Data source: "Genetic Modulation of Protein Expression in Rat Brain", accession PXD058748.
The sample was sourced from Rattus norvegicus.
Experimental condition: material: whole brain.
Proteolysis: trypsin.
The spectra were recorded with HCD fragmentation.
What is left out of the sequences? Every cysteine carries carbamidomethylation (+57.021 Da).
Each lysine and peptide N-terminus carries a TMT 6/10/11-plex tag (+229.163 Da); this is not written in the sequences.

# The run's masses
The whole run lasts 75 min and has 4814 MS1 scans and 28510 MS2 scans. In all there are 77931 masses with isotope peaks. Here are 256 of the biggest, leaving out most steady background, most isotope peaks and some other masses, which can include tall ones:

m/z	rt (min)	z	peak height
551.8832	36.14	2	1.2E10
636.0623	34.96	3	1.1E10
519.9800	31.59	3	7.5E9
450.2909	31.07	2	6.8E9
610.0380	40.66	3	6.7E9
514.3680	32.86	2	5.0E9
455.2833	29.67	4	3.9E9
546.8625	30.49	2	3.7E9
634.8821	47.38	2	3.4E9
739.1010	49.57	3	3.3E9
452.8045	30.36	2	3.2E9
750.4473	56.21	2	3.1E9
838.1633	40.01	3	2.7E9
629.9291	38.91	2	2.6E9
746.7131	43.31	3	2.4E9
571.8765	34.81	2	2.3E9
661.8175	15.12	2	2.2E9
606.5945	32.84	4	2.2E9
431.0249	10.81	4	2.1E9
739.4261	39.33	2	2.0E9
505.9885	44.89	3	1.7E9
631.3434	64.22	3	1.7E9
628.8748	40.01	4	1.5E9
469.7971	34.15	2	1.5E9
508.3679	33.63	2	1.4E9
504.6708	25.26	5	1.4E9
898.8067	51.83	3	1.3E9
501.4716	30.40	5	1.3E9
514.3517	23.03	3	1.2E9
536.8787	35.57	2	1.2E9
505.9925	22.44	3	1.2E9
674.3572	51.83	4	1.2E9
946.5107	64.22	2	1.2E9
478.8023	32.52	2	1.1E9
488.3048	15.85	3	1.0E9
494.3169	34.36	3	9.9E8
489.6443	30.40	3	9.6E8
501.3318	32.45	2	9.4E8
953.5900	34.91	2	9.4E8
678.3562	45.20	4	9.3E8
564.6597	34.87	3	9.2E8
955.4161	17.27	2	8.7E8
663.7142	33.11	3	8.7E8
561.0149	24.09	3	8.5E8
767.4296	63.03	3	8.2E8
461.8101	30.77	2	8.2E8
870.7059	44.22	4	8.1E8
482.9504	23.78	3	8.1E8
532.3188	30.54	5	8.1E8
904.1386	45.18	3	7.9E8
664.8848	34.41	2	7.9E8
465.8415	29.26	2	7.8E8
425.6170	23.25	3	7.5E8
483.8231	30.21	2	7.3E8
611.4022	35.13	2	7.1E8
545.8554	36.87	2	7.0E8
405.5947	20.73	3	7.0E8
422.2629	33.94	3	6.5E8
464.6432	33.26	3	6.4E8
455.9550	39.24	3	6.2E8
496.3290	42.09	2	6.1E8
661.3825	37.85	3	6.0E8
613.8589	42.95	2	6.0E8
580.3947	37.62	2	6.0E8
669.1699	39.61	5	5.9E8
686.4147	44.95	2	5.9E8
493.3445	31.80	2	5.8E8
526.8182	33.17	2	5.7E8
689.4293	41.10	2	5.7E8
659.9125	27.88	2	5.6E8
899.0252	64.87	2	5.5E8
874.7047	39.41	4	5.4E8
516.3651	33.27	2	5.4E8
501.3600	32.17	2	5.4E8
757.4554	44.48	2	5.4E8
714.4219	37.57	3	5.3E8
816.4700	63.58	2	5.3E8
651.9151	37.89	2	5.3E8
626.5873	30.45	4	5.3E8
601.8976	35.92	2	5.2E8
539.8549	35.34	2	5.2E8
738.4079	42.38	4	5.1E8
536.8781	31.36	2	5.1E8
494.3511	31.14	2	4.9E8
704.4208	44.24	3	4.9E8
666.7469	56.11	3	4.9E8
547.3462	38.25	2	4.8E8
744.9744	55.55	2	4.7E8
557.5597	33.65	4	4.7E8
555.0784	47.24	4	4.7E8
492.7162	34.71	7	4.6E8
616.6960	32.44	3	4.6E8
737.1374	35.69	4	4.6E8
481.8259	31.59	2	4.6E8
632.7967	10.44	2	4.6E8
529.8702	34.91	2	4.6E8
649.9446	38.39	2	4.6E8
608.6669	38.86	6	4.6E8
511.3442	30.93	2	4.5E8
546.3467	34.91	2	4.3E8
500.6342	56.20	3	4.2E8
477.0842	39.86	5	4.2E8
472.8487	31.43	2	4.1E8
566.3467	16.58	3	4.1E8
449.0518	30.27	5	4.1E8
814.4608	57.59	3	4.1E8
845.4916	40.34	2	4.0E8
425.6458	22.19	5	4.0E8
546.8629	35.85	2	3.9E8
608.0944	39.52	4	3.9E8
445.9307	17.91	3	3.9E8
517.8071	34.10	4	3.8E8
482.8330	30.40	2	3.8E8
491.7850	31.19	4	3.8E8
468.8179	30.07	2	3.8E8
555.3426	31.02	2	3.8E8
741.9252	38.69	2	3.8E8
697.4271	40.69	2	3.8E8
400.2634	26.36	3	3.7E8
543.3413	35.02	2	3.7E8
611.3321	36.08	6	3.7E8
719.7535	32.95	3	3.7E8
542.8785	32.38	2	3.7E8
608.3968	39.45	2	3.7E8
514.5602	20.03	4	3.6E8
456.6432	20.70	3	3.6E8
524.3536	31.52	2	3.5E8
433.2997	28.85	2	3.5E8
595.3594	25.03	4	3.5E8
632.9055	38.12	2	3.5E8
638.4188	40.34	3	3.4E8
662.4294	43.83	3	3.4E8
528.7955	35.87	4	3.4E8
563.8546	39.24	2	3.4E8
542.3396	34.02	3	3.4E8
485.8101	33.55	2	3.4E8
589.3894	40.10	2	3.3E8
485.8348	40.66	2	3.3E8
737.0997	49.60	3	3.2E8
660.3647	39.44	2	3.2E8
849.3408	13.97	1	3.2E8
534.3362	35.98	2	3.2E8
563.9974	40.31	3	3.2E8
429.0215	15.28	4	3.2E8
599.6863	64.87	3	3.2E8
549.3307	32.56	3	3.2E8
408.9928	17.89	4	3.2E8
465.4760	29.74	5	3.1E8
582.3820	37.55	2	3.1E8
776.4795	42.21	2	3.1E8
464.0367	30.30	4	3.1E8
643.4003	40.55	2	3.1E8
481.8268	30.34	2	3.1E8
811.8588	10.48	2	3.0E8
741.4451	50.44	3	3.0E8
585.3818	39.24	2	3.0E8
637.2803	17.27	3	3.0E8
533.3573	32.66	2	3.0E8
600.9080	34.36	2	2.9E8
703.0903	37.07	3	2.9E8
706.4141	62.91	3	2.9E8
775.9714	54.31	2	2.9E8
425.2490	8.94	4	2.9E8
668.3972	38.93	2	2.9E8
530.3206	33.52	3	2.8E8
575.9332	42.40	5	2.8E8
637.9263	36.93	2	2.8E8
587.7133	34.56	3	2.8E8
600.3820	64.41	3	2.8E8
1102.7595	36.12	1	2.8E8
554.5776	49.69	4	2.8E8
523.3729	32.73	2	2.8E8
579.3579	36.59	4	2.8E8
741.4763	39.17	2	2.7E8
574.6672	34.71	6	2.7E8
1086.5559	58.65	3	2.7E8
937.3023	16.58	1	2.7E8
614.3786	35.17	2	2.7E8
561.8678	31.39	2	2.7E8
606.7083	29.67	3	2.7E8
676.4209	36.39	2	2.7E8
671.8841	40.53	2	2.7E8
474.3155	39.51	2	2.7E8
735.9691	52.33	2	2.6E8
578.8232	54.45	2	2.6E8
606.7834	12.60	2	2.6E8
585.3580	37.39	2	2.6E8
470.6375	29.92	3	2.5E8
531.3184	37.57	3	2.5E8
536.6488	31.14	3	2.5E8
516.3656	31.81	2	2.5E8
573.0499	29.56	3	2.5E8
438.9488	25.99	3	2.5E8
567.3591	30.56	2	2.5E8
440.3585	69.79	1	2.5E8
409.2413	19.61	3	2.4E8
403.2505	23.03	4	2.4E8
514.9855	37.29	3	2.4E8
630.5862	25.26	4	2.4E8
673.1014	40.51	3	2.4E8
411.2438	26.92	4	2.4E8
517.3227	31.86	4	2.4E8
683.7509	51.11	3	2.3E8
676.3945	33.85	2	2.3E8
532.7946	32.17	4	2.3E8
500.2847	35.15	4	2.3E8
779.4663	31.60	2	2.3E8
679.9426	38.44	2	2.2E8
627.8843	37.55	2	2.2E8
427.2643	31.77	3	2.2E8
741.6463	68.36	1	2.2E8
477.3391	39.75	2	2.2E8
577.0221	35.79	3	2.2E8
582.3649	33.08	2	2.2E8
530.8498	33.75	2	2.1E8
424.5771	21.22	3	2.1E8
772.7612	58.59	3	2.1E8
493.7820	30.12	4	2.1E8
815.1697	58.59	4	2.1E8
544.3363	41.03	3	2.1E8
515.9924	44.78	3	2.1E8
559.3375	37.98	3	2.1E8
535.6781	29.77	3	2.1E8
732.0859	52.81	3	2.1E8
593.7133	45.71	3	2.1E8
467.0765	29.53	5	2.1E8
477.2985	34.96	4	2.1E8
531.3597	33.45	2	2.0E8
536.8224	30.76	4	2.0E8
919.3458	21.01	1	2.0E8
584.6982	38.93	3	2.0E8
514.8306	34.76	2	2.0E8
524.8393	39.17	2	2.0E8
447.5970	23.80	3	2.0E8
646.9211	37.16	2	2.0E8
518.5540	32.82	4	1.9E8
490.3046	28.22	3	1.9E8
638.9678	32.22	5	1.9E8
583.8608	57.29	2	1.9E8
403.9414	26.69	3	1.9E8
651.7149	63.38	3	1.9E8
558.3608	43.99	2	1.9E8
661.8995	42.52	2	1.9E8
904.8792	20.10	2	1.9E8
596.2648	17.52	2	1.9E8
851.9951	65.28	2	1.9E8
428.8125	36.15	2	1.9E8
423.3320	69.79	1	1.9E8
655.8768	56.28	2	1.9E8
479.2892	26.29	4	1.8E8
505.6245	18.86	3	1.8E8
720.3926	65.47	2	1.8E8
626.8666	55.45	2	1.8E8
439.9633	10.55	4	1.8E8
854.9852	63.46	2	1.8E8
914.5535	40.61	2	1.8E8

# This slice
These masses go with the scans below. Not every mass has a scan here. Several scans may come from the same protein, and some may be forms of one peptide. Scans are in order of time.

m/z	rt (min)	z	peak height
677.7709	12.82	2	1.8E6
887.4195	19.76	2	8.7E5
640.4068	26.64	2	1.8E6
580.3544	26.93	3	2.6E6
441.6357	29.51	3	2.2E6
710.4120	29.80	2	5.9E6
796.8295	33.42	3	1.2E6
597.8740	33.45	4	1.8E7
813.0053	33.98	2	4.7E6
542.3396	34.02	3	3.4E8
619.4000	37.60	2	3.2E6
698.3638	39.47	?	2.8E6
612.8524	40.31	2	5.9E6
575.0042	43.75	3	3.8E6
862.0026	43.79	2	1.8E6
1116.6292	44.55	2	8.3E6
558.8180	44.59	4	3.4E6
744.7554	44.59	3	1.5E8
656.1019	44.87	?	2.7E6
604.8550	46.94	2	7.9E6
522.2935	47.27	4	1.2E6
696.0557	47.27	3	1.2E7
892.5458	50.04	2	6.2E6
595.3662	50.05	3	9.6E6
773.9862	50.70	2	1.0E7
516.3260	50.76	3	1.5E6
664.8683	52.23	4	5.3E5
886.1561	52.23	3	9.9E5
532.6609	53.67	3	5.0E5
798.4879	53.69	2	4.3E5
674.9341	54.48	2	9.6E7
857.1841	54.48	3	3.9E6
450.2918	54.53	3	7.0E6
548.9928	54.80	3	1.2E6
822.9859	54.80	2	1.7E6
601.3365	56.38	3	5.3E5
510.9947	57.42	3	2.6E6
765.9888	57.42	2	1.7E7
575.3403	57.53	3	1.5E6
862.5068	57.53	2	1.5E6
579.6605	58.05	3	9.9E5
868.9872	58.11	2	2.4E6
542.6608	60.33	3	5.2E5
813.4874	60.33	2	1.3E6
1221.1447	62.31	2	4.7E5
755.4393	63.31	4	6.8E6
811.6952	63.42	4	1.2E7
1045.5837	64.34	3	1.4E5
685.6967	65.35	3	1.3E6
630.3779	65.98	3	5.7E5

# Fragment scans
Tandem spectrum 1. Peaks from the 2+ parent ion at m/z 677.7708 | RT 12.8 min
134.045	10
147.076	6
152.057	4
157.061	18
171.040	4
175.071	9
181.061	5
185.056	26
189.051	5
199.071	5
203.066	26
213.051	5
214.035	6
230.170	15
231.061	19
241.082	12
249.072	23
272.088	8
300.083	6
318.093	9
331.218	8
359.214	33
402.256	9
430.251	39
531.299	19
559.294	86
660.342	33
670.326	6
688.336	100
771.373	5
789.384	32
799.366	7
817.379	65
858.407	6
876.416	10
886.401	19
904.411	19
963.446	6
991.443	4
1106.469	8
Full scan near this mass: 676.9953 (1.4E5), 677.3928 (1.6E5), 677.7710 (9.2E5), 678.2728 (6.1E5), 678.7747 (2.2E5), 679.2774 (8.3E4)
Ranking:
  EAEEESSDDD: 99%
Fragment ions: 134.045 -> y1 | 147.076 -> int(SS-CO) | 157.061 -> int(SS-H2O) | 175.071 -> int(SS) | 185.056 -> int(SD-H2O) | 203.066 -> int(SD) | 230.170 -> whole tag | 231.061 -> y2-H2O | 249.072 -> y2 | 300.083 -> int(SDD-H2O) | 318.093 -> int(SDD) | 331.218 -> a1 | 359.214 -> b1 | 402.256 -> a2 | 430.251 -> b2 | 531.299 -> a3 | 559.294 -> b3 | 660.342 -> a4 | 670.326 -> b4-H2O | 688.336 -> b4 | 789.384 -> a5 | 799.366 -> b5-H2O | 817.379 -> b5 | 876.416 -> a6 | 886.401 -> b6-H2O | 904.411 -> b6 | 963.446 -> a7 | 991.443 -> b7 | 1106.469 -> b8

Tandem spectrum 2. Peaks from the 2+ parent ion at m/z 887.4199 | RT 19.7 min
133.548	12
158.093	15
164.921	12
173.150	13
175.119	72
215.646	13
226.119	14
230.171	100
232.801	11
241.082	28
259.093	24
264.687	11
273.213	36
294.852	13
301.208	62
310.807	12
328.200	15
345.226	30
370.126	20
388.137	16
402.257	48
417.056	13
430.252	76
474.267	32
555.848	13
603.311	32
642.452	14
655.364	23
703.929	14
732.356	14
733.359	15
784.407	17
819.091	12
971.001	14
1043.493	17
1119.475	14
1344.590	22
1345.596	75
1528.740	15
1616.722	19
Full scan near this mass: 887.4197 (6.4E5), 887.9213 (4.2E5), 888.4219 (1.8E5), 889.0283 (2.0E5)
Ranking:
  AEPQEEEEEEAVR: 99%
Fragment ions: 158.093 -> y1-NH3 | 175.119 -> y1 | 226.119 -> int(PQ) | 230.171 -> whole tag | 241.082 -> int(EE-H2O) | 259.093 -> int(EE) | 273.213 -> a1 | 301.208 -> b1 | 328.200 -> y3-NH3 | 345.226 -> y3 | 370.126 -> int(EEE-H2O) | 388.137 -> int(EEE) | 402.257 -> a2 | 430.252 -> b2 | 474.267 -> y4 | 603.311 -> y5 | 655.364 -> b4 | 732.356 -> y6 | 784.407 -> b5 | 1119.475 -> y9 | 1344.590 -> y11

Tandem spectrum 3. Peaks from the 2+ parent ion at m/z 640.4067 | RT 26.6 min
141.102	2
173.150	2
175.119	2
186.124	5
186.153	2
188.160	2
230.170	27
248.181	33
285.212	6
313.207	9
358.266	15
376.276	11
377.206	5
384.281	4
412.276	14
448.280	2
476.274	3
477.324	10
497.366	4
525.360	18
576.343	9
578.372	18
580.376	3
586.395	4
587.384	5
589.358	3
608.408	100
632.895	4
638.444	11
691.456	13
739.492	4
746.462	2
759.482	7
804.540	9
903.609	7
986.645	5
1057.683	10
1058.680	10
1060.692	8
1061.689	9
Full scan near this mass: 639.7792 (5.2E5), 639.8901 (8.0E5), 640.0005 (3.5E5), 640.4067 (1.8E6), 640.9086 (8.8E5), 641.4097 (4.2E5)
Ranking:
  M(+15.99)VLITTK: 85%
  M(+15.99)VIITTK: 10%
Leucine and isoleucine cannot be told apart here.
Fragment ions for the leading candidate: 230.170 -> whole tag | 358.266 -> y1-H2O | 376.276 -> y1 | 377.206 -> b1 | 412.276 -> b2-CH4SO | 448.280 -> a2 | 476.274 -> b2 | 477.324 -> y2 | 525.360 -> b3-CH4SO | 578.372 -> y3 | 589.358 -> b3 | 608.408 -> precursor-CH4SO^2+ | 638.444 -> b4-CH4SO | 691.456 -> y4 | 739.492 -> b5-CH4SO | 804.540 -> y5 | 903.609 -> y6

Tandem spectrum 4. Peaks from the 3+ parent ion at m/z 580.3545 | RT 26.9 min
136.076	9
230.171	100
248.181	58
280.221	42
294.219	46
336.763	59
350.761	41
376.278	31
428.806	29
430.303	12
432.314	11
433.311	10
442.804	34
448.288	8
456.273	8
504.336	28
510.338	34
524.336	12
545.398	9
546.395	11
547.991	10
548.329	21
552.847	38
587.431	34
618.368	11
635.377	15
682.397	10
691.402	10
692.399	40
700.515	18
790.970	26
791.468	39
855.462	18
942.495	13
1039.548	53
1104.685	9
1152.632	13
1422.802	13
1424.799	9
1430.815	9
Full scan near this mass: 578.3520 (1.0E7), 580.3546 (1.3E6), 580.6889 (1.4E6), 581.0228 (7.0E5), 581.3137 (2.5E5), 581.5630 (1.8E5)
Ranking:
  KLPSYGMQK: 99%
Fragment ions: 136.076 -> imm Y | 230.171 -> whole tag | 294.219 -> b1^2+ | 350.761 -> b2^2+ | 376.278 -> y1 | 442.804 -> b4^2+ | 504.336 -> y2 | 524.336 -> b5^2+ | 552.847 -> b6^2+ | 587.431 -> b1 | 618.368 -> b7^2+ | 635.377 -> y3 | 682.397 -> b8^2+ | 692.399 -> y4 | 700.515 -> b2 | 855.462 -> y5 | 942.495 -> y6 | 1039.548 -> y7 | 1104.685 -> b6 | 1152.632 -> y8

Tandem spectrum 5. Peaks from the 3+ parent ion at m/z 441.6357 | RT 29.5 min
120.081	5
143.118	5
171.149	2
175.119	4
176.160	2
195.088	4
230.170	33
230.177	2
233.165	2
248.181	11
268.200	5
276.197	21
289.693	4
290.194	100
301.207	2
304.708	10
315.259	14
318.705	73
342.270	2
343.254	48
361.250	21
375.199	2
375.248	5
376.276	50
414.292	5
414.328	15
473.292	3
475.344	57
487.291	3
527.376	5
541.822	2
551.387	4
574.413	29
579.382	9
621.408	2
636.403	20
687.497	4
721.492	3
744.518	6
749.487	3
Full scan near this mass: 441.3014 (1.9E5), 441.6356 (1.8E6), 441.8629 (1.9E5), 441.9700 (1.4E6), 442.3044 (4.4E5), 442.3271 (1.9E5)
Ranking:
  LVHGLVVK: 99%
Fragment ions: 195.088 -> int(HG) | 230.170 -> whole tag | 290.194 -> b3^2+ | 315.259 -> a1 | 318.705 -> b4^2+ | 343.254 -> b1 | 375.248 -> b5^2+ | 376.276 -> y1 | 414.328 -> a2 | 475.344 -> y2 | 551.387 -> a3 | 574.413 -> y3 | 579.382 -> b3 | 636.403 -> b4 | 687.497 -> y4 | 721.492 -> a5 | 744.518 -> y5 | 749.487 -> b5

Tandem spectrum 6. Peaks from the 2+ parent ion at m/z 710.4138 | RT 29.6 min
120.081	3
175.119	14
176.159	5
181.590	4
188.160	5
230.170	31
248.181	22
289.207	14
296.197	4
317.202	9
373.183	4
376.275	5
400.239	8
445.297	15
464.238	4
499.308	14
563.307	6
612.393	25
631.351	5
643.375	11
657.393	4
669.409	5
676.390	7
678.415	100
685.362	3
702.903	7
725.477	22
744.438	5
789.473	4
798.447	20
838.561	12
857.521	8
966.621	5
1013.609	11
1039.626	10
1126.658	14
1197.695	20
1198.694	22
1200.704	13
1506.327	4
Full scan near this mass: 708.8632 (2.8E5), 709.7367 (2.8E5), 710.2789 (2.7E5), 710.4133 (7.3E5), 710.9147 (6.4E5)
Ranking:
  SM(+15.99)VLLLQSQR: 99%
Fragment ions: 175.119 -> y1 | 230.170 -> whole tag | 289.207 -> a1 | 317.202 -> b1 | 373.183 -> y3-NH3 | 400.239 -> b2-CH4SO | 464.238 -> b2 | 499.308 -> b3-CH4SO | 563.307 -> b3 | 612.393 -> b4-CH4SO | 631.351 -> y5 | 676.390 -> b4 | 678.415 -> precursor-CH4SO^2+ | 725.477 -> b5-CH4SO | 744.438 -> y6 | 789.473 -> b5 | 838.561 -> b6-CH4SO | 857.521 -> y7 | 966.621 -> b7-CH4SO | 1039.626 -> y9-CH4SO

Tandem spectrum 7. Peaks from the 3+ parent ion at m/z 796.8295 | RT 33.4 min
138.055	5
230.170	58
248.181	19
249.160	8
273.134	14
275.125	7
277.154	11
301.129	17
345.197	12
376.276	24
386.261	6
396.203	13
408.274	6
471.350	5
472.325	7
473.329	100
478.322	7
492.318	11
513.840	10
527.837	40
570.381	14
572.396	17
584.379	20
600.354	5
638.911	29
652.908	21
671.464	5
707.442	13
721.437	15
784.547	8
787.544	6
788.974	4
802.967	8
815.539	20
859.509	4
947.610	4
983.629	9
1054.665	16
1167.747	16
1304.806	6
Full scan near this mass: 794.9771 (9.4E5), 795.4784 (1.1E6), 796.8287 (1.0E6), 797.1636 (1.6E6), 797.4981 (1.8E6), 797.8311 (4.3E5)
Ranking:
  DIKPAALHHYLVVPK: 99%
Fragment ions: 230.170 -> whole tag | 249.160 -> int(YL-CO) | 273.134 -> int(HY-CO) | 275.125 -> int(HH) | 277.154 -> int(YL) | 301.129 -> int(HY) | 345.197 -> b1 | 376.276 -> y1 | 408.274 -> b3^2+ | 471.350 -> int(IK) | 473.329 -> y2 | 492.318 -> b5^2+ | 527.837 -> b6^2+ | 572.396 -> y3 | 584.379 -> b7^2+ | 652.908 -> b8^2+ | 671.464 -> y4 | 721.437 -> b9^2+ | 784.547 -> y5 | 787.544 -> a3 | 802.967 -> b10^2+ | 815.539 -> b3 | 859.509 -> b11^2+ | 947.610 -> y6 | 983.629 -> b5 | 1054.665 -> b6 | 1167.747 -> b7 | 1304.806 -> b8

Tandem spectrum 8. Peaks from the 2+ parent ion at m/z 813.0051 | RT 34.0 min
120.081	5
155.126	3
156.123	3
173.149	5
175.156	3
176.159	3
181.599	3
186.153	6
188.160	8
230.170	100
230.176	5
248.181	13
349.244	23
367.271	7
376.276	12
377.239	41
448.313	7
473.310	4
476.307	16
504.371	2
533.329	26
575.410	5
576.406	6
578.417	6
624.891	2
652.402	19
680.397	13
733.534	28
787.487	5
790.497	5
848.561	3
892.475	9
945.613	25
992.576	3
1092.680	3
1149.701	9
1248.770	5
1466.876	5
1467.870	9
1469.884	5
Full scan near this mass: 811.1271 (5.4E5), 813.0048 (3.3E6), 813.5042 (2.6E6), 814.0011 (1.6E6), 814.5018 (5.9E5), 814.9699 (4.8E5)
Ranking:
  FVGFPDKK: 99%
Fragment ions: 120.081 -> imm F | 230.170 -> whole tag | 349.244 -> a1 | 376.276 -> y1 | 377.239 -> b1 | 448.313 -> a2 | 473.310 -> y4^2+ | 476.307 -> b2 | 533.329 -> b3 | 624.891 -> y7^2+ | 652.402 -> a4 | 680.397 -> b4 | 733.534 -> y2 | 848.561 -> y3 | 892.475 -> b6 | 945.613 -> y4 | 1092.680 -> y5 | 1149.701 -> y6 | 1248.770 -> y7

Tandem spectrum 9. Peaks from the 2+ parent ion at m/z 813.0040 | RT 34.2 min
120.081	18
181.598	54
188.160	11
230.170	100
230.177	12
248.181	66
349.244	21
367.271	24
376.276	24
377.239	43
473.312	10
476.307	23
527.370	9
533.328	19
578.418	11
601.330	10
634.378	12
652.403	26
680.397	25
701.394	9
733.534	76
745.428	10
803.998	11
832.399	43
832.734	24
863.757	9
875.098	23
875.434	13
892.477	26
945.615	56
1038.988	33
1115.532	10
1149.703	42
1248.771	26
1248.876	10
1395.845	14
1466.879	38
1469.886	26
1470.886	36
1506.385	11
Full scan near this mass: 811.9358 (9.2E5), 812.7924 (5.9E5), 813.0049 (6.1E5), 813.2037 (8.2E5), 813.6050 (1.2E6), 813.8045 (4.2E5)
Same precursor as scan 8 and at about the same time. Recurring here: that scan's b4, b6, y1, y2, y4, y4^2+, y6 and y7.
Ranking:
  FVGFPDKK: 99%
Fragment ions: 120.081 -> imm F | 230.170 -> whole tag | 349.244 -> a1 | 376.276 -> y1 | 377.239 -> b1 | 473.312 -> y4^2+ | 476.307 -> b2 | 533.328 -> b3 | 652.403 -> a4 | 680.397 -> b4 | 733.534 -> y2 | 803.998 -> precursor-H2O^2+ | 892.477 -> b6 | 945.615 -> y4 | 1149.703 -> y6 | 1248.771 -> y7

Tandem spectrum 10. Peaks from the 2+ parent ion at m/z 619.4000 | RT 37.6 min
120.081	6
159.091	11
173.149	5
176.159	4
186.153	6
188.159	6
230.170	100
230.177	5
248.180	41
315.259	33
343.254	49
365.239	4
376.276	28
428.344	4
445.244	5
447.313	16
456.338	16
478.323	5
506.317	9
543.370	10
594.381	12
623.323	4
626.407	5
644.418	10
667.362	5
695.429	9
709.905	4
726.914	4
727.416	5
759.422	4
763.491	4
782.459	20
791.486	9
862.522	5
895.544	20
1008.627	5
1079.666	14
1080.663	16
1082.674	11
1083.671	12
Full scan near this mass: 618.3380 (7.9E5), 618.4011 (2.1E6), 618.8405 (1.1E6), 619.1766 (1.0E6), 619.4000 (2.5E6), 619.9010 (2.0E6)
Ranking:
  IISTFAK: 99%
Fragment ions: 120.081 -> imm F | 230.170 -> whole tag | 315.259 -> a1 | 343.254 -> b1 | 376.276 -> y1 | 428.344 -> a2 | 447.313 -> y2 | 456.338 -> b2 | 543.370 -> b3 | 594.381 -> y3 | 626.407 -> b4-H2O | 644.418 -> b4 | 695.429 -> y4 | 763.491 -> a5 | 782.459 -> y5 | 791.486 -> b5 | 862.522 -> b6 | 895.544 -> y6

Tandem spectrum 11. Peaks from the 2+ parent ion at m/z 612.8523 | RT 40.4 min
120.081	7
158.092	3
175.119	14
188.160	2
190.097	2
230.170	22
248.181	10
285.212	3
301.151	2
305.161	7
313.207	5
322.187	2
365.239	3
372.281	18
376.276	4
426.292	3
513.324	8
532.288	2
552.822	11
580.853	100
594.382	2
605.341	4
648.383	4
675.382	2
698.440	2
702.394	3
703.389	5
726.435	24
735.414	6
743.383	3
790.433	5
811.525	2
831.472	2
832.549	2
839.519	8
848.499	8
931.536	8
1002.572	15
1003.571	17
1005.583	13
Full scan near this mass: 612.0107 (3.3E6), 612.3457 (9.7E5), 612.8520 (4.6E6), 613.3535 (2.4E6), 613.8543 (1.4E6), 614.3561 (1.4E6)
Ranking:
  M(+15.99)ISVNIFR: 99%
Fragment ions: 120.081 -> imm F | 158.092 -> y1-NH3 | 175.119 -> y1 | 230.170 -> whole tag | 305.161 -> y2-NH3 | 322.187 -> y2 | 426.292 -> b2-CH4SO | 513.324 -> b3-CH4SO | 532.288 -> y4-NH3 | 580.853 -> precursor-CH4SO^2+ | 648.383 -> y5 | 726.435 -> b5-CH4SO | 735.414 -> y6 | 790.433 -> b5 | 831.472 -> y7-NH3 | 839.519 -> b6-CH4SO | 848.499 -> y7

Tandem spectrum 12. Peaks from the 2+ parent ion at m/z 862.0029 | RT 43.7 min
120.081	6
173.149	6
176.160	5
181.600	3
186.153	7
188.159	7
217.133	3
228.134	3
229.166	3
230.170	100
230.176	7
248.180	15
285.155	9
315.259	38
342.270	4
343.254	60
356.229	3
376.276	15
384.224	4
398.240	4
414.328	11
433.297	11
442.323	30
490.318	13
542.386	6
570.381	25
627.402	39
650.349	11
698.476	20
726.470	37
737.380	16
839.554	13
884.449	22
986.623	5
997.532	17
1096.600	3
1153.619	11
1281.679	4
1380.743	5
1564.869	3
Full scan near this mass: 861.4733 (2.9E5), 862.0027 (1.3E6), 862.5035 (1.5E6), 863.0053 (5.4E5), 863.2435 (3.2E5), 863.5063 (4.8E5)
Ranking:
  LVQGVIFSCGGK: 99%
Fragment ions: 120.081 -> imm F | 228.134 -> int(VQ) | 230.170 -> whole tag | 285.155 -> int(VQG) | 315.259 -> a1 | 343.254 -> b1 | 376.276 -> y1 | 384.224 -> int(VQGV) | 398.240 -> int(QGVI) | 414.328 -> a2 | 433.297 -> y2 | 442.323 -> b2 | 490.318 -> y3 | 542.386 -> a3 | 570.381 -> b3 | 627.402 -> b4 | 650.349 -> y4 | 698.476 -> a5 | 726.470 -> b5 | 737.380 -> y5 | 839.554 -> b6 | 884.449 -> y6 | 986.623 -> b7 | 997.532 -> y7 | 1096.600 -> y8 | 1153.619 -> y9 | 1281.679 -> y10 | 1380.743 -> y11

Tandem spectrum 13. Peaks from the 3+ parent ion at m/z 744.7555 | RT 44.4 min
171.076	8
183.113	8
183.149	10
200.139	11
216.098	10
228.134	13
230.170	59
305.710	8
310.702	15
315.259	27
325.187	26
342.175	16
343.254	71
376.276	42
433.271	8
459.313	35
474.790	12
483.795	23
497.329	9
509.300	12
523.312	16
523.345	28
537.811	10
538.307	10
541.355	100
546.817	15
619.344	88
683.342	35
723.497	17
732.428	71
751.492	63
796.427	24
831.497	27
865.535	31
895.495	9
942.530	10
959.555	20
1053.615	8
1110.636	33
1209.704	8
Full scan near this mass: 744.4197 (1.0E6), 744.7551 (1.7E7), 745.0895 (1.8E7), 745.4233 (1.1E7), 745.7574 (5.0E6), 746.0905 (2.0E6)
Ranking:
  IPTPLNTSGVQVICM(+15.99)K: 99%
Fragment ions: 200.139 -> int(LN-CO) | 216.098 -> int(NT) | 228.134 -> int(LN) | 230.170 -> whole tag | 315.259 -> a1 | 325.187 -> int(PLN) | 342.175 -> y3^2+ | 343.254 -> b1 | 376.276 -> y1 | 459.313 -> y2-CH4SO | 523.312 -> y2 | 523.345 -> b3-H2O | 541.355 -> b3 | 619.344 -> y3-CH4SO | 683.342 -> y3 | 723.497 -> a5 | 732.428 -> y4-CH4SO | 751.492 -> b5 | 796.427 -> y4 | 831.497 -> y5-CH4SO | 865.535 -> b6 | 895.495 -> y5 | 959.555 -> y6-CH4SO | 1053.615 -> b8 | 1110.636 -> b9 | 1209.704 -> b10

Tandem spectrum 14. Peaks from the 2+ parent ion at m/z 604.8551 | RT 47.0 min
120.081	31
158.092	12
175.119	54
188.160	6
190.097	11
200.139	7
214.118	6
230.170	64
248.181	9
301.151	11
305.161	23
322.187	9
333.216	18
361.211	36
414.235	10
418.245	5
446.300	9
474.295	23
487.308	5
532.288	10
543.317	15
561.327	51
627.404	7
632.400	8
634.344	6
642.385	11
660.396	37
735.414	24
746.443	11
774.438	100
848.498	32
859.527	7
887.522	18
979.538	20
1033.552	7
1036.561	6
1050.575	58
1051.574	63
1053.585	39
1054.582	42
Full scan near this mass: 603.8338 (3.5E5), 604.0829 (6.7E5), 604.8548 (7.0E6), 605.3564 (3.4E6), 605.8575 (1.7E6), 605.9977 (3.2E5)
Against scan 11, this peptide measures about 15.99 Da lighter. The peaks in common include scan 11's y1, y2, y6 and y7. Moved by the same mass: that scan's b5 to 774.438.
Ranking:
  MISVNIFR: 99%
Fragment ions: 120.081 -> imm F | 158.092 -> y1-NH3 | 175.119 -> y1 | 214.118 -> int(VN) | 230.170 -> whole tag | 301.151 -> int(SVN) | 305.161 -> y2-NH3 | 322.187 -> y2 | 333.216 -> a1 | 361.211 -> b1 | 414.235 -> int(ISVN) | 418.245 -> y3-NH3 | 446.300 -> a2 | 474.295 -> b2 | 532.288 -> y4-NH3 | 543.317 -> b3-H2O | 561.327 -> b3 | 632.400 -> a4 | 642.385 -> b4-H2O | 660.396 -> b4 | 735.414 -> y6 | 746.443 -> a5 | 774.438 -> b5 | 848.498 -> y7 | 859.527 -> a6 | 887.522 -> b6

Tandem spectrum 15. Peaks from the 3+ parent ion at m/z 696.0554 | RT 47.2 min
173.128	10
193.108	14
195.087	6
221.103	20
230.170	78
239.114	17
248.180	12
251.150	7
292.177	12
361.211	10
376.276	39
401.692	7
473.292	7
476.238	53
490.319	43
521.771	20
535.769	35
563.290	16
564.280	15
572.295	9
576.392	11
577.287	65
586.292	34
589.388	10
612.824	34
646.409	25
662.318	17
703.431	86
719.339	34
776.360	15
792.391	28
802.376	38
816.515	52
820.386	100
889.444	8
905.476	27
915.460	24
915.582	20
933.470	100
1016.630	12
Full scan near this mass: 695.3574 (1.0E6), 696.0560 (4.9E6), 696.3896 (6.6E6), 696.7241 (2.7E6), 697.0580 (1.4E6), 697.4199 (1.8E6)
Ranking:
  MDWGTLHTVIGGVNK: 99%
Fragment ions: 221.103 -> int(HT-H2O) | 230.170 -> whole tag | 239.114 -> int(HT) | 251.150 -> int(LH) | 361.211 -> b1 | 376.276 -> y1 | 473.292 -> y2-NH3 | 476.238 -> b2 | 490.319 -> y2 | 535.769 -> b7^2+ | 577.287 -> b8-H2O^2+ | 586.292 -> b8^2+ | 589.388 -> y3 | 646.409 -> y4 | 662.318 -> b3 | 703.431 -> y5 | 719.339 -> b4 | 792.391 -> a5 | 802.376 -> b5-H2O | 816.515 -> y6 | 820.386 -> b5 | 905.476 -> a6 | 915.460 -> b6-H2O | 915.582 -> y7 | 933.470 -> b6 | 1016.630 -> y8

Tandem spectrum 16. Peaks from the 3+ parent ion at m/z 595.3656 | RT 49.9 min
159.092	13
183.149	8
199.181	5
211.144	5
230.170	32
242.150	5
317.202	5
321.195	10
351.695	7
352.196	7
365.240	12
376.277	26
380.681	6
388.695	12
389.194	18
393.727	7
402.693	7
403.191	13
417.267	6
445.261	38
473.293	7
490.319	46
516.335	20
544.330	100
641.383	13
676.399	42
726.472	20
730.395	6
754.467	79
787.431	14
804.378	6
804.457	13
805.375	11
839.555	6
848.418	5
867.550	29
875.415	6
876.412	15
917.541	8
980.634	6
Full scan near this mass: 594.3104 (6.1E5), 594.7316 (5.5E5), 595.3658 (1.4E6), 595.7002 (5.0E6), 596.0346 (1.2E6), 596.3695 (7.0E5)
Ranking:
  SQVPIILQWNK: 99%
Fragment ions: 159.092 -> imm W | 183.149 -> int(PI-CO) | 211.144 -> int(PI) | 230.170 -> whole tag | 242.150 -> int(LQ) | 317.202 -> b1 | 376.277 -> y1 | 417.267 -> a2 | 445.261 -> b2 | 473.293 -> y2-NH3 | 490.319 -> y2 | 516.335 -> a3 | 544.330 -> b3 | 641.383 -> b4 | 676.399 -> y3 | 726.472 -> a5 | 754.467 -> b5 | 787.431 -> y4-NH3 | 804.457 -> y4 | 839.555 -> a6 | 867.550 -> b6 | 917.541 -> y5 | 980.634 -> b7

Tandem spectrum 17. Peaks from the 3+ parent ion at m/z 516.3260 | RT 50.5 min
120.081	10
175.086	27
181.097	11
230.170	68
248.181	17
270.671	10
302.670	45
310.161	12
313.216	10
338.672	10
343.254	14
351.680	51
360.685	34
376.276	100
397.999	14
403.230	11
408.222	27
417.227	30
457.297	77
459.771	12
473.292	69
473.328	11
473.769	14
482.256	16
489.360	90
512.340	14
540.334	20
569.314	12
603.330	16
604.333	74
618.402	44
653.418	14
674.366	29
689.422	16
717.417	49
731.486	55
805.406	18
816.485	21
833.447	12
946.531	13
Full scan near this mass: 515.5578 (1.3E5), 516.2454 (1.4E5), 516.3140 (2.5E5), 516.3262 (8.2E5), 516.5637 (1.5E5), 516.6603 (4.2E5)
Ranking:
  INM(+15.99)LVIELK: 99%
Fragment ions: 230.170 -> whole tag | 343.254 -> b1 | 376.276 -> y1 | 457.297 -> b2 | 489.360 -> y2 | 540.334 -> b3-CH4SO | 604.333 -> b3 | 618.402 -> y3 | 653.418 -> b4-CH4SO | 689.422 -> a4 | 717.417 -> b4 | 731.486 -> y4 | 816.485 -> b5

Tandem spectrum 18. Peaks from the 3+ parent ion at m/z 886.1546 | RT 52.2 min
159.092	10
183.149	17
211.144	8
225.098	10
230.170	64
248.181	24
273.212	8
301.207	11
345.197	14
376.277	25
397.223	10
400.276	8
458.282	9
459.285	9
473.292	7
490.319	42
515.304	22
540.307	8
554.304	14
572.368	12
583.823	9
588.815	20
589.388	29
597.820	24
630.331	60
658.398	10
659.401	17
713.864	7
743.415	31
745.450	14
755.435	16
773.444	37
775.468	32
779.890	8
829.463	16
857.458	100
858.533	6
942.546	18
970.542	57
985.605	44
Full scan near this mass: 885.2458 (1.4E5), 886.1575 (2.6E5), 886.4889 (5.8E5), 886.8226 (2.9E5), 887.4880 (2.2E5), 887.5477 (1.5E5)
Ranking:
  AVDDLNLHSYSNLPIWVNK: 99%
Fragment ions: 159.092 -> imm W | 183.149 -> int(LP-CO) | 211.144 -> int(LP) | 225.098 -> int(HS) | 230.170 -> whole tag | 273.212 -> a1 | 301.207 -> b1 | 376.277 -> y1 | 397.223 -> int(PIW) | 400.276 -> b2 | 473.292 -> y2-NH3 | 490.319 -> y2 | 515.304 -> b3 | 554.304 -> b8^2+ | 588.815 -> b9-H2O^2+ | 589.388 -> y3 | 597.820 -> b9^2+ | 630.331 -> b4 | 713.864 -> b11-H2O^2+ | 743.415 -> b5 | 775.468 -> y4 | 779.890 -> b12^2+ | 829.463 -> a6 | 857.458 -> b6 | 942.546 -> a7 | 970.542 -> b7 | 985.605 -> y6

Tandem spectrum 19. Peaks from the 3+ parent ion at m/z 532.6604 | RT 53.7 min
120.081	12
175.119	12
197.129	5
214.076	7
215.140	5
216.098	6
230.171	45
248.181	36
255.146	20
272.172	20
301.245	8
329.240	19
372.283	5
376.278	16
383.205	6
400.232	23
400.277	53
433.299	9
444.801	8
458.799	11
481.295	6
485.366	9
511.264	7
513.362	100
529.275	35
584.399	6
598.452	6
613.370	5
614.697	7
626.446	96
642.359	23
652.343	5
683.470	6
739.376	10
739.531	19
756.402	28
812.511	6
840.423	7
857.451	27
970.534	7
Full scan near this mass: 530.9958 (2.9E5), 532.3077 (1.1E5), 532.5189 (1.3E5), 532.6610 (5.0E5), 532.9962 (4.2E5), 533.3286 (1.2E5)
Ranking:
  VALLLTNLEQPR: 99%
Fragment ions: 175.119 -> y1 | 197.129 -> int(LT-H2O) | 215.140 -> int(LT) | 216.098 -> int(TN) | 230.171 -> whole tag | 255.146 -> y2-NH3 | 272.172 -> y2 | 301.245 -> a1 | 329.240 -> b1 | 372.283 -> a2 | 383.205 -> y3-NH3 | 400.232 -> y3 | 400.277 -> b2 | 485.366 -> a3 | 511.264 -> y4-H2O | 513.362 -> b3 | 529.275 -> y4 | 598.452 -> a4 | 626.446 -> b4 | 642.359 -> y5 | 739.376 -> y6-NH3 | 739.531 -> b5 | 756.402 -> y6 | 840.423 -> y7-NH3 | 857.451 -> y7 | 970.534 -> y8

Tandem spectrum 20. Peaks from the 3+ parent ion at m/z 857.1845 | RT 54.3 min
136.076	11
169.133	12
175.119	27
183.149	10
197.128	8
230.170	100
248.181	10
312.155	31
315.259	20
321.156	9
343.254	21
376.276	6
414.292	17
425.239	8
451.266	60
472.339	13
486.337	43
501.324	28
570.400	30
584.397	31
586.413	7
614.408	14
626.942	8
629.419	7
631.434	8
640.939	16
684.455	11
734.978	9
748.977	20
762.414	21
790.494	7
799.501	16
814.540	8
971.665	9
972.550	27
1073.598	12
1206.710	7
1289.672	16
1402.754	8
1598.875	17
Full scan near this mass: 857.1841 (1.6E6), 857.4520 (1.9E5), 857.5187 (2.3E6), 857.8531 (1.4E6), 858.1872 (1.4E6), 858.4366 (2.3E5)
Ranking:
  IASIKPVISETPLPVDLYR: 99%
Fragment ions: 136.076 -> imm Y | 169.133 -> int(PV-CO) | 175.119 -> y1 | 197.128 -> int(PV) | 230.170 -> whole tag | 312.155 -> int(PVD) | 315.259 -> a1 | 321.156 -> y2-NH3 | 343.254 -> b1 | 414.292 -> b2 | 425.239 -> int(LPVD) | 451.266 -> y3 | 486.337 -> b5^2+ | 501.324 -> b3 | 584.397 -> b7^2+ | 586.413 -> a4 | 614.408 -> b4 | 629.419 -> int(ASIK) | 640.939 -> b8^2+ | 684.455 -> b9^2+ | 748.977 -> b10^2+ | 762.414 -> y6 | 790.494 -> b11-H2O^2+ | 799.501 -> b11^2+ | 971.665 -> b5 | 972.550 -> y8 | 1073.598 -> y9 | 1289.672 -> y11 | 1402.754 -> y12 | 1598.875 -> y14

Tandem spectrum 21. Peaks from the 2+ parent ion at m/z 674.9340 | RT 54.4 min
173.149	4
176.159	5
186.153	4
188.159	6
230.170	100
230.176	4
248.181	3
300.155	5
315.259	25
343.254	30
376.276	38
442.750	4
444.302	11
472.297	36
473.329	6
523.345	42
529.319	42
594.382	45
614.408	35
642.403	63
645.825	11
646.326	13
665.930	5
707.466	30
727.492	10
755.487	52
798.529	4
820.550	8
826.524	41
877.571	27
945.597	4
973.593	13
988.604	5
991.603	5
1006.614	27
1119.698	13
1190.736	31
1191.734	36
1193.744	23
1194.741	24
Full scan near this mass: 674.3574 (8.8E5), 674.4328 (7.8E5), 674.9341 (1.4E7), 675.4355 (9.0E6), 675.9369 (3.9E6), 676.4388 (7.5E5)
Ranking:
  LEGLLAFK: 99%
Fragment ions: 230.170 -> whole tag | 300.155 -> int(EGL) | 315.259 -> a1 | 343.254 -> b1 | 376.276 -> y1 | 444.302 -> a2 | 472.297 -> b2 | 523.345 -> y2 | 529.319 -> b3 | 594.382 -> y3 | 614.408 -> a4 | 642.403 -> b4 | 665.930 -> precursor-H2O^2+ | 707.466 -> y4 | 727.492 -> a5 | 755.487 -> b5 | 798.529 -> a6 | 820.550 -> y5 | 826.524 -> b6 | 877.571 -> y6 | 945.597 -> a7 | 973.593 -> b7 | 988.604 -> y7-H2O | 1006.614 -> y7

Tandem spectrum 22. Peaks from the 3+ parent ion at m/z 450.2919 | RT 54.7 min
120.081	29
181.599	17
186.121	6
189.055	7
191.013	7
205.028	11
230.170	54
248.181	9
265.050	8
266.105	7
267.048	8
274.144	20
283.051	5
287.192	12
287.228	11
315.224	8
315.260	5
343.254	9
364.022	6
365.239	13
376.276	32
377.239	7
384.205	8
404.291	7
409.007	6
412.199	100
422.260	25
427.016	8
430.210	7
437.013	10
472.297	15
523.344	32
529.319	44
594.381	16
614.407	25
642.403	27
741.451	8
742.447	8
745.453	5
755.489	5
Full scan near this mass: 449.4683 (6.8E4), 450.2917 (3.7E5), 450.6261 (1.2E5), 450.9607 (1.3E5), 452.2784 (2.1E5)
Same neutral mass as scan 21, at another charge and at about the same time. Recurring here: that scan's b1, b2, b3, b4, b5, y1, y2 and y3.
Ranking:
  LEGLLAFK: 99%
Fragment ions: 120.081 -> imm F | 230.170 -> whole tag | 315.260 -> a1 | 343.254 -> b1 | 376.276 -> y1 | 472.297 -> b2 | 523.344 -> y2 | 529.319 -> b3 | 594.381 -> y3 | 614.407 -> a4 | 642.403 -> b4 | 755.489 -> b5

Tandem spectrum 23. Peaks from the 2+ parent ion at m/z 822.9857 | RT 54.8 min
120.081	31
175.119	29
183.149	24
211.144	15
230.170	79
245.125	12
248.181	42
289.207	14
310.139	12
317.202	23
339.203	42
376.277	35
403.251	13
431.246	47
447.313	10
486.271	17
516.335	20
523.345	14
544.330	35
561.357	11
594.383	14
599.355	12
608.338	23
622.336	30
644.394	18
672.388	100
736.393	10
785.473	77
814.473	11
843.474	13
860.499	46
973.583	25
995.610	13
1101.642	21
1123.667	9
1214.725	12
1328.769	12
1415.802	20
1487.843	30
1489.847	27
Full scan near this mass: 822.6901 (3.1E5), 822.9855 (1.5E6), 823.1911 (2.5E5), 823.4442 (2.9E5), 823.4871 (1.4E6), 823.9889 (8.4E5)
Ranking:
  SNLQLPLQFLSR: 99%
Fragment ions: 120.081 -> imm F | 175.119 -> y1 | 183.149 -> int(LP-CO) | 211.144 -> int(LP) | 230.170 -> whole tag | 245.125 -> y2-NH3 | 289.207 -> a1 | 317.202 -> b1 | 339.203 -> int(QLP) | 403.251 -> a2 | 431.246 -> b2 | 486.271 -> int(PLQF) | 516.335 -> a3 | 544.330 -> b3 | 599.355 -> y10-NH3^2+ | 644.394 -> a4 | 672.388 -> b4 | 785.473 -> b5 | 814.473 -> precursor-NH3^2+ | 843.474 -> y7-NH3 | 860.499 -> y7 | 973.583 -> y8 | 995.610 -> b7 | 1101.642 -> y9 | 1123.667 -> b8 | 1214.725 -> y10 | 1328.769 -> y11

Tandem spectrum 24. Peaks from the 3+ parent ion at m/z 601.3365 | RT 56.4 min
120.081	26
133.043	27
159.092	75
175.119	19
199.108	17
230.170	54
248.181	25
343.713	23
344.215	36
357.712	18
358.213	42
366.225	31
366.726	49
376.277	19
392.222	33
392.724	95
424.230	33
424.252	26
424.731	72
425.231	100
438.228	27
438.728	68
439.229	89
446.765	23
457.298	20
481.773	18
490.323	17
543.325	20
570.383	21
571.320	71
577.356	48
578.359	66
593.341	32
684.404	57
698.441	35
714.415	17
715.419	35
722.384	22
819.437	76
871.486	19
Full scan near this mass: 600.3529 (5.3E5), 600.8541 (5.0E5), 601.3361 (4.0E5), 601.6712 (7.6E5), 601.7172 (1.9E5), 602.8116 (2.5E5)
Ranking:
  HGFLWLPEGFTLR: 99%
Fragment ions: 120.081 -> imm F | 159.092 -> imm W | 175.119 -> y1 | 230.170 -> whole tag | 424.252 -> b2 | 543.325 -> a3 | 571.320 -> b3 | 593.341 -> y5 | 684.404 -> b4 | 722.384 -> y6 | 819.437 -> y7

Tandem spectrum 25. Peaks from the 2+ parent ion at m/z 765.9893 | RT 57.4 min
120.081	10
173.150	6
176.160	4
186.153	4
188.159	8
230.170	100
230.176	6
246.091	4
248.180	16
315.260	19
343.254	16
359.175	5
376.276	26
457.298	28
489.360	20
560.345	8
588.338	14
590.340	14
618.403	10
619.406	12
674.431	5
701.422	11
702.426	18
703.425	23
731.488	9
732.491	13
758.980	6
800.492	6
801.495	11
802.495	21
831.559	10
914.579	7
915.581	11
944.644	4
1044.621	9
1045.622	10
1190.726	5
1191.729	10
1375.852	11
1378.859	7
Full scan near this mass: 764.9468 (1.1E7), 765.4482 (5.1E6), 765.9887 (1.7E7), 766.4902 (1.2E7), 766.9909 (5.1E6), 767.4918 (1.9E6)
Compared with scan 17, the neutral mass is about 15.99 Da lighter. The peaks in common include scan 17's b1, b2, y1, y2, y3 and y4. Shifted by that mass: scan 17's b3 to 588.338, b4 to 701.422, b5 to 800.492.
Ranking:
  INMLVIELK: 99%
Fragment ions: 230.170 -> whole tag | 315.260 -> a1 | 343.254 -> b1 | 359.175 -> int(NML) | 376.276 -> y1 | 457.298 -> b2 | 489.360 -> y2 | 560.345 -> a3 | 588.338 -> b3 | 618.403 -> y3 | 701.422 -> b4 | 731.488 -> y4 | 800.492 -> b5

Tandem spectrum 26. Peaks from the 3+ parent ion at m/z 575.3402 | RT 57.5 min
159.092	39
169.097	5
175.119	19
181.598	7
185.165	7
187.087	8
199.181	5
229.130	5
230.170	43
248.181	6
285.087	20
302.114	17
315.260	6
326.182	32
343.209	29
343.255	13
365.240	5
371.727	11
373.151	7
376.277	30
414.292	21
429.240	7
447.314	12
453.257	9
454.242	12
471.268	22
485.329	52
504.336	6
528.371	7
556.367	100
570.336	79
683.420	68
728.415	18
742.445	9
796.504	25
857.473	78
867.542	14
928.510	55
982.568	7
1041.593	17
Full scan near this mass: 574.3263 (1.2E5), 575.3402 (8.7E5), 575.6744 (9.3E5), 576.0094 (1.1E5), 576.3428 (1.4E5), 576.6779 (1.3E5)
Ranking:
  LAAAWDALIVQPAR: 99%
Fragment ions: 159.092 -> imm W | 169.097 -> int(PA) | 175.119 -> y1 | 229.130 -> y2-NH3 | 230.170 -> whole tag | 302.114 -> int(WD) | 315.260 -> a1 | 326.182 -> y3-NH3 | 343.209 -> y3 | 343.255 -> b1 | 373.151 -> int(AWD) | 414.292 -> b2 | 453.257 -> y4-H2O | 454.242 -> y4-NH3 | 471.268 -> y4 | 485.329 -> b3 | 528.371 -> a4 | 556.367 -> b4 | 570.336 -> y5 | 683.420 -> y6 | 742.445 -> b5 | 796.504 -> y7 | 857.473 -> b6 | 867.542 -> y8 | 928.510 -> b7 | 982.568 -> y9 | 1041.593 -> b8

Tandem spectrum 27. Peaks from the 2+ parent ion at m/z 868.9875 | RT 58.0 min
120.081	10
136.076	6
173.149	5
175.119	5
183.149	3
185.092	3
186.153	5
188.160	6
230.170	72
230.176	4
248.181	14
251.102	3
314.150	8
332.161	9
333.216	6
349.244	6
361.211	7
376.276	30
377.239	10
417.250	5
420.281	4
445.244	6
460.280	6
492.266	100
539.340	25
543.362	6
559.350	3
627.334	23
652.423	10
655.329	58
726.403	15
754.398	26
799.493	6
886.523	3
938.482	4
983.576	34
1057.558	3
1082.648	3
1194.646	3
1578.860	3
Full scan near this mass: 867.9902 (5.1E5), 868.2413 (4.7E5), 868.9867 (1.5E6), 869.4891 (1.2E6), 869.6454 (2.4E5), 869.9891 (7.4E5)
Ranking:
  FDYVPSFLYK: 99%
Fragment ions: 120.081 -> imm F | 136.076 -> imm Y | 185.092 -> int(PS) | 230.170 -> whole tag | 314.150 -> int(PSF-H2O) | 332.161 -> int(PSF) | 349.244 -> a1 | 376.276 -> y1 | 377.239 -> b1 | 445.244 -> int(PSFL) | 492.266 -> b2 | 539.340 -> y2 | 627.334 -> a3 | 652.423 -> y3 | 655.329 -> b3 | 726.403 -> a4 | 754.398 -> b4 | 799.493 -> y4 | 886.523 -> y5 | 938.482 -> b6 | 983.576 -> y6 | 1082.648 -> y7

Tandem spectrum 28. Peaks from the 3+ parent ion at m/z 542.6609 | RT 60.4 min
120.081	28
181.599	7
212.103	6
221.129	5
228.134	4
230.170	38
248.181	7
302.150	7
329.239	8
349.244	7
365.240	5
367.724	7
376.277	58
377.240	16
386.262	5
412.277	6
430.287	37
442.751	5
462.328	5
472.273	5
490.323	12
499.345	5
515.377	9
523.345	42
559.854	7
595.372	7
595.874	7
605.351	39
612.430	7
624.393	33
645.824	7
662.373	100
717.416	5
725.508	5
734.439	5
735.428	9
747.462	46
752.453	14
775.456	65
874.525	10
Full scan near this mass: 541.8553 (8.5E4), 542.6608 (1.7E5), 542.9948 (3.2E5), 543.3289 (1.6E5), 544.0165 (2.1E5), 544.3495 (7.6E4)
Ranking:
  FLDGLVQTFK: 99%
Fragment ions: 120.081 -> imm F | 228.134 -> int(VQ) | 230.170 -> whole tag | 349.244 -> a1 | 367.724 -> y4-H2O^2+ | 376.277 -> y1 | 377.240 -> b1 | 462.328 -> a2 | 490.323 -> b2 | 523.345 -> y2 | 605.351 -> b3 | 624.393 -> y3 | 662.373 -> b4 | 734.439 -> y4-H2O | 735.428 -> y4-NH3 | 747.462 -> a5 | 752.453 -> y4 | 775.456 -> b5 | 874.525 -> b6

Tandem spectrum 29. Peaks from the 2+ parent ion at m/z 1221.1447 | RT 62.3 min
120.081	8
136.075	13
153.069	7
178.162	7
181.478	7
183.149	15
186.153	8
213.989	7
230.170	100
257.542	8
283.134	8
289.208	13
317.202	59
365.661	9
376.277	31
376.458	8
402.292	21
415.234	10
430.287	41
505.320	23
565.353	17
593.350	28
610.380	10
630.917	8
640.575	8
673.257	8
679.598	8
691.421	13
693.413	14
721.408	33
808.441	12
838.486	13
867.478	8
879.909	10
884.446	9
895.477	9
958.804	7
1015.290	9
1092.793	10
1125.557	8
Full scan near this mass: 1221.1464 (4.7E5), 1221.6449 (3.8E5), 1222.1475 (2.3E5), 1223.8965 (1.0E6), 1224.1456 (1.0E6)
Ranking:
  SLYQSSPLFGMYFSVEK: 50%
  SIYQSSPLFGMYFSVEK: 50%
Leucine and isoleucine cannot be told apart here.
Fragment ions for the leading candidate: 120.081 -> imm F | 136.075 -> imm Y | 230.170 -> whole tag | 289.208 -> a1 | 317.202 -> b1 | 376.277 -> y1 | 402.292 -> a2 | 415.234 -> int(PLFG) | 430.287 -> b2 | 505.320 -> y2 | 565.353 -> a3 | 593.350 -> b3 | 691.421 -> y4 | 693.413 -> a4 | 721.408 -> b4 | 808.441 -> b5 | 838.486 -> y5 | 867.478 -> a6 | 895.477 -> b6

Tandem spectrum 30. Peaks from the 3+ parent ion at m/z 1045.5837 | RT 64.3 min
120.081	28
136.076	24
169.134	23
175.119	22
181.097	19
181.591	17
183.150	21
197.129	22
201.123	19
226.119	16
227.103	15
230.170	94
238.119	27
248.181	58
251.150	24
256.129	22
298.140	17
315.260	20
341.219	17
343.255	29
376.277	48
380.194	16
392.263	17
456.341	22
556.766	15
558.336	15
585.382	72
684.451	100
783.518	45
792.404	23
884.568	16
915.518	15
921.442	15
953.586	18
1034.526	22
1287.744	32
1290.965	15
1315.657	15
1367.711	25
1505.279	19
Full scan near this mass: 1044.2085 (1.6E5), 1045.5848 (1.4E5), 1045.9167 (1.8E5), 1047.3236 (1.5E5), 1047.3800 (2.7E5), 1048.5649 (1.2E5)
Ranking:
  LLEVVTSISDIPTGIPVHLELASMTNR: 90%
Fragment ions: 175.119 -> y1 | 230.170 -> whole tag | 238.119 -> int(PTG-H2O) | 256.129 -> int(PTG) | 315.260 -> a1 | 343.255 -> b1 | 380.194 -> int(HLE) | 456.341 -> b2 | 585.382 -> b3 | 684.451 -> b4 | 783.518 -> b5 | 792.404 -> y7 | 884.568 -> b6 | 921.442 -> y8 | 953.586 -> b7-H2O | 1034.526 -> y9 | 1367.711 -> y12

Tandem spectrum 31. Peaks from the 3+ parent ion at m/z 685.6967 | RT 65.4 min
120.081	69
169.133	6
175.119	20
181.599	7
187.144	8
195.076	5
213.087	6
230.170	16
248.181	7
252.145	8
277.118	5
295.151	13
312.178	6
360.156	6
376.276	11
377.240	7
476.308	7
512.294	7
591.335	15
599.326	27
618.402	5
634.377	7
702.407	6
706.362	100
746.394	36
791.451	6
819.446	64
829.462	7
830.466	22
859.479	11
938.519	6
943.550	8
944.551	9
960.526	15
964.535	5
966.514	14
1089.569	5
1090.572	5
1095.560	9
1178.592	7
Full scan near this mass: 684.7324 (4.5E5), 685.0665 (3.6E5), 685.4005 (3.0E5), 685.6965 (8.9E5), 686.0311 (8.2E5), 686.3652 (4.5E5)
Ranking:
  FVDDLFETLFSTVHR: 99%
Fragment ions: 120.081 -> imm F | 175.119 -> y1 | 230.170 -> whole tag | 277.118 -> int(FE) | 295.151 -> y2-NH3 | 312.178 -> y2 | 377.240 -> b1 | 476.308 -> b2 | 512.294 -> y4 | 591.335 -> b3 | 599.326 -> y5 | 706.362 -> b4 | 746.394 -> y6 | 791.451 -> a5 | 819.446 -> b5 | 859.479 -> y7 | 938.519 -> a6 | 960.526 -> y8 | 966.514 -> b6 | 1089.569 -> y9 | 1090.572 -> y9 13C | 1095.560 -> b7 | 1178.592 -> b8-H2O

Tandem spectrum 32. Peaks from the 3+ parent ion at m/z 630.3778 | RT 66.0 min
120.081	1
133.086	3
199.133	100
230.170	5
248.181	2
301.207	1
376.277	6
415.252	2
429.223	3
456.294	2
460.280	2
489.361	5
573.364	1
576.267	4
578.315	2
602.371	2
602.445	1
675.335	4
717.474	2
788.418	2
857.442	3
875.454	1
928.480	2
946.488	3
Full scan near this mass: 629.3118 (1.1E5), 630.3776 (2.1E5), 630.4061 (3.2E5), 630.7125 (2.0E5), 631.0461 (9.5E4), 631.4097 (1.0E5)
Ranking:
  DCAVLSAILDLIK: 99%
Fragment ions: 230.170 -> whole tag | 376.277 -> y1 | 489.361 -> y2 | 576.267 -> b3 | 602.445 -> y3 | 675.335 -> b4 | 717.474 -> y4 | 788.418 -> b5 | 857.442 -> b6-H2O | 875.454 -> b6 | 928.480 -> b7-H2O | 946.488 -> b7

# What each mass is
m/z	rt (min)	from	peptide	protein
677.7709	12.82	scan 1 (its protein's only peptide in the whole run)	EAEEESSDDD	Eif2b5 (rests on one peptide)
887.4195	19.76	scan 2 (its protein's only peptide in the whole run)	AEPQEEEEEEAVR	Faap100 (rests on one peptide)
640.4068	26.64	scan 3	M(+15.99)VLITTK	Arcn1
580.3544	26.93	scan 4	KLPSYGMQK	Dhx36
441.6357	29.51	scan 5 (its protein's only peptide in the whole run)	LVHGLVVK	Tamalin (rests on one peptide)
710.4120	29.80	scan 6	SM(+15.99)VLLLQSQR	Tenm2
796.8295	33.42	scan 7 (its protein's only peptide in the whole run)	DIKPAALHHYLVVPK	Hint3 (rests on one peptide)
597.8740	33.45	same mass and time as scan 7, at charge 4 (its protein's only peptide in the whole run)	DIKPAALHHYLVVPK	Hint3 (rests on one peptide)
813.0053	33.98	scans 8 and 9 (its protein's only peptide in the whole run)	FVGFPDKK	Hapln1 (rests on one peptide)
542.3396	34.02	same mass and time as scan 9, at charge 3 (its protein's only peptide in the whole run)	FVGFPDKK	Hapln1 (rests on one peptide)
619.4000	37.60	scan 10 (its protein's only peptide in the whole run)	IISTFAK	Clstn2 (rests on one peptide)
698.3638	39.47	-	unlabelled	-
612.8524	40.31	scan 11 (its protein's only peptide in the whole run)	M(+15.99)ISVNIFR	Ppp2r5b (rests on one peptide)
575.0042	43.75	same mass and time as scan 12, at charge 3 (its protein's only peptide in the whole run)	LVQGVIFSCGGK	Acsl5 (rests on one peptide)
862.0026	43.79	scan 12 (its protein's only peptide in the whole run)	LVQGVIFSCGGK	Acsl5 (rests on one peptide)
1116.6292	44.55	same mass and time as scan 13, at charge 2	IPTPLNTSGVQVICM(+15.99)K	Ap2m1
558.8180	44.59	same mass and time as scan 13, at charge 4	IPTPLNTSGVQVICM(+15.99)K	Ap2m1
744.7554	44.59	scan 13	IPTPLNTSGVQVICM(+15.99)K	Ap2m1
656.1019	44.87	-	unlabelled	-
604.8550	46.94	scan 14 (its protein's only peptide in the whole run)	MISVNIFR	Ppp2r5b (rests on one peptide)
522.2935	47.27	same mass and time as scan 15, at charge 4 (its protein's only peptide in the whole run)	MDWGTLHTVIGGVNK	Gjb6 (rests on one peptide)
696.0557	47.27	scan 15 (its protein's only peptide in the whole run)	MDWGTLHTVIGGVNK	Gjb6 (rests on one peptide)
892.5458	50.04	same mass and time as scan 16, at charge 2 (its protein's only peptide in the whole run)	SQVPIILQWNK	Lgi2 (rests on one peptide)
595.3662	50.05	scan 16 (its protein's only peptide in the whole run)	SQVPIILQWNK	Lgi2 (rests on one peptide)
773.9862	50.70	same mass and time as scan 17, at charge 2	INM(+15.99)LVIELK	Dync1h1
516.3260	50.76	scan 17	INM(+15.99)LVIELK	Dync1h1
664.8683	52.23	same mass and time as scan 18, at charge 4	AVDDLNLHSYSNLPIWVNK	Dync1h1
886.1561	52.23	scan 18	AVDDLNLHSYSNLPIWVNK	Dync1h1
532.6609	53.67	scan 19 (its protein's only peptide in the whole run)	VALLLTNLEQPR	Ano4 (rests on one peptide)
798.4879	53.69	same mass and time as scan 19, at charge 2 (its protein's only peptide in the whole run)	VALLLTNLEQPR	Ano4 (rests on one peptide)
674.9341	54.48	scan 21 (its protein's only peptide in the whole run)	LEGLLAFK	Auh (rests on one peptide)
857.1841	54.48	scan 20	IASIKPVISETPLPVDLYR	Tenm2
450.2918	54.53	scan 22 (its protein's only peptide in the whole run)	LEGLLAFK	Auh (rests on one peptide)
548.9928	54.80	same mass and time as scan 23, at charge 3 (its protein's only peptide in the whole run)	SNLQLPLQFLSR	Npc1 (rests on one peptide)
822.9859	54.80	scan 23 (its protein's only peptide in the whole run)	SNLQLPLQFLSR	Npc1 (rests on one peptide)
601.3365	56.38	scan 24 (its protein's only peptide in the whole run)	HGFLWLPEGFTLR	Notch2 (rests on one peptide)
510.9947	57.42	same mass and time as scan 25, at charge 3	INMLVIELK	Dync1h1
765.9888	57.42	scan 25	INMLVIELK	Dync1h1
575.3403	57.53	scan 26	LAAAWDALIVQPAR	Adpgk
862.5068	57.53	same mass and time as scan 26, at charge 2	LAAAWDALIVQPAR	Adpgk
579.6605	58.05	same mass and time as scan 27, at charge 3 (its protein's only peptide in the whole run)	FDYVPSFLYK	Smcr8 (rests on one peptide)
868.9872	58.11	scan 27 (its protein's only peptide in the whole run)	FDYVPSFLYK	Smcr8 (rests on one peptide)
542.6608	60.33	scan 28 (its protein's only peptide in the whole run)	FLDGLVQTFK	Ptpn3 (rests on one peptide)
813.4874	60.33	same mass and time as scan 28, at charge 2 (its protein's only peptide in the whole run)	FLDGLVQTFK	Ptpn3 (rests on one peptide)
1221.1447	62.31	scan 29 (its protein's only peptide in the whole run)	SLYQSSPLFGMYFSVEK (I or L uncertain)	Mtarc2 (rests on one peptide)
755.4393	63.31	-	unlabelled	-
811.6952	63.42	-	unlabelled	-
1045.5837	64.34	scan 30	LLEVVTSISDIPTGIPVHLELASMTNR	Adpgk
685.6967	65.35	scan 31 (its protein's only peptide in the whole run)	FVDDLFETLFSTVHR	Plxna2 (rests on one peptide)
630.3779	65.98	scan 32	DCAVLSAILDLIK	Dhx36

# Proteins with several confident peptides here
- Scans 4 and 32: 2 peptides of ATP-dependent DNA/RNA helicase DHX36 (Dhx36, D4A2Z8). These scans cover residues 198-206 and 968-980 of its 1000 residues.
- Scans 6 and 20: 2 peptides of Teneurin-2 (Tenm2, Q9R1K2). These scans cover residues 1940-1949 and 2100-2118 of its 2774 residues.
- Scans 17, 18 and 25: 2 peptides of Cytoplasmic dynein 1 heavy chain 1 (Dync1h1, P38650). These scans cover residues 882-900 and 1394-1402 of its 4644 residues.
- Scans 26 and 30: 2 peptides of ADP-dependent glucokinase (Adpgk, G3V784). These scans cover residues 57-70 and 278-304 of its 496 residues.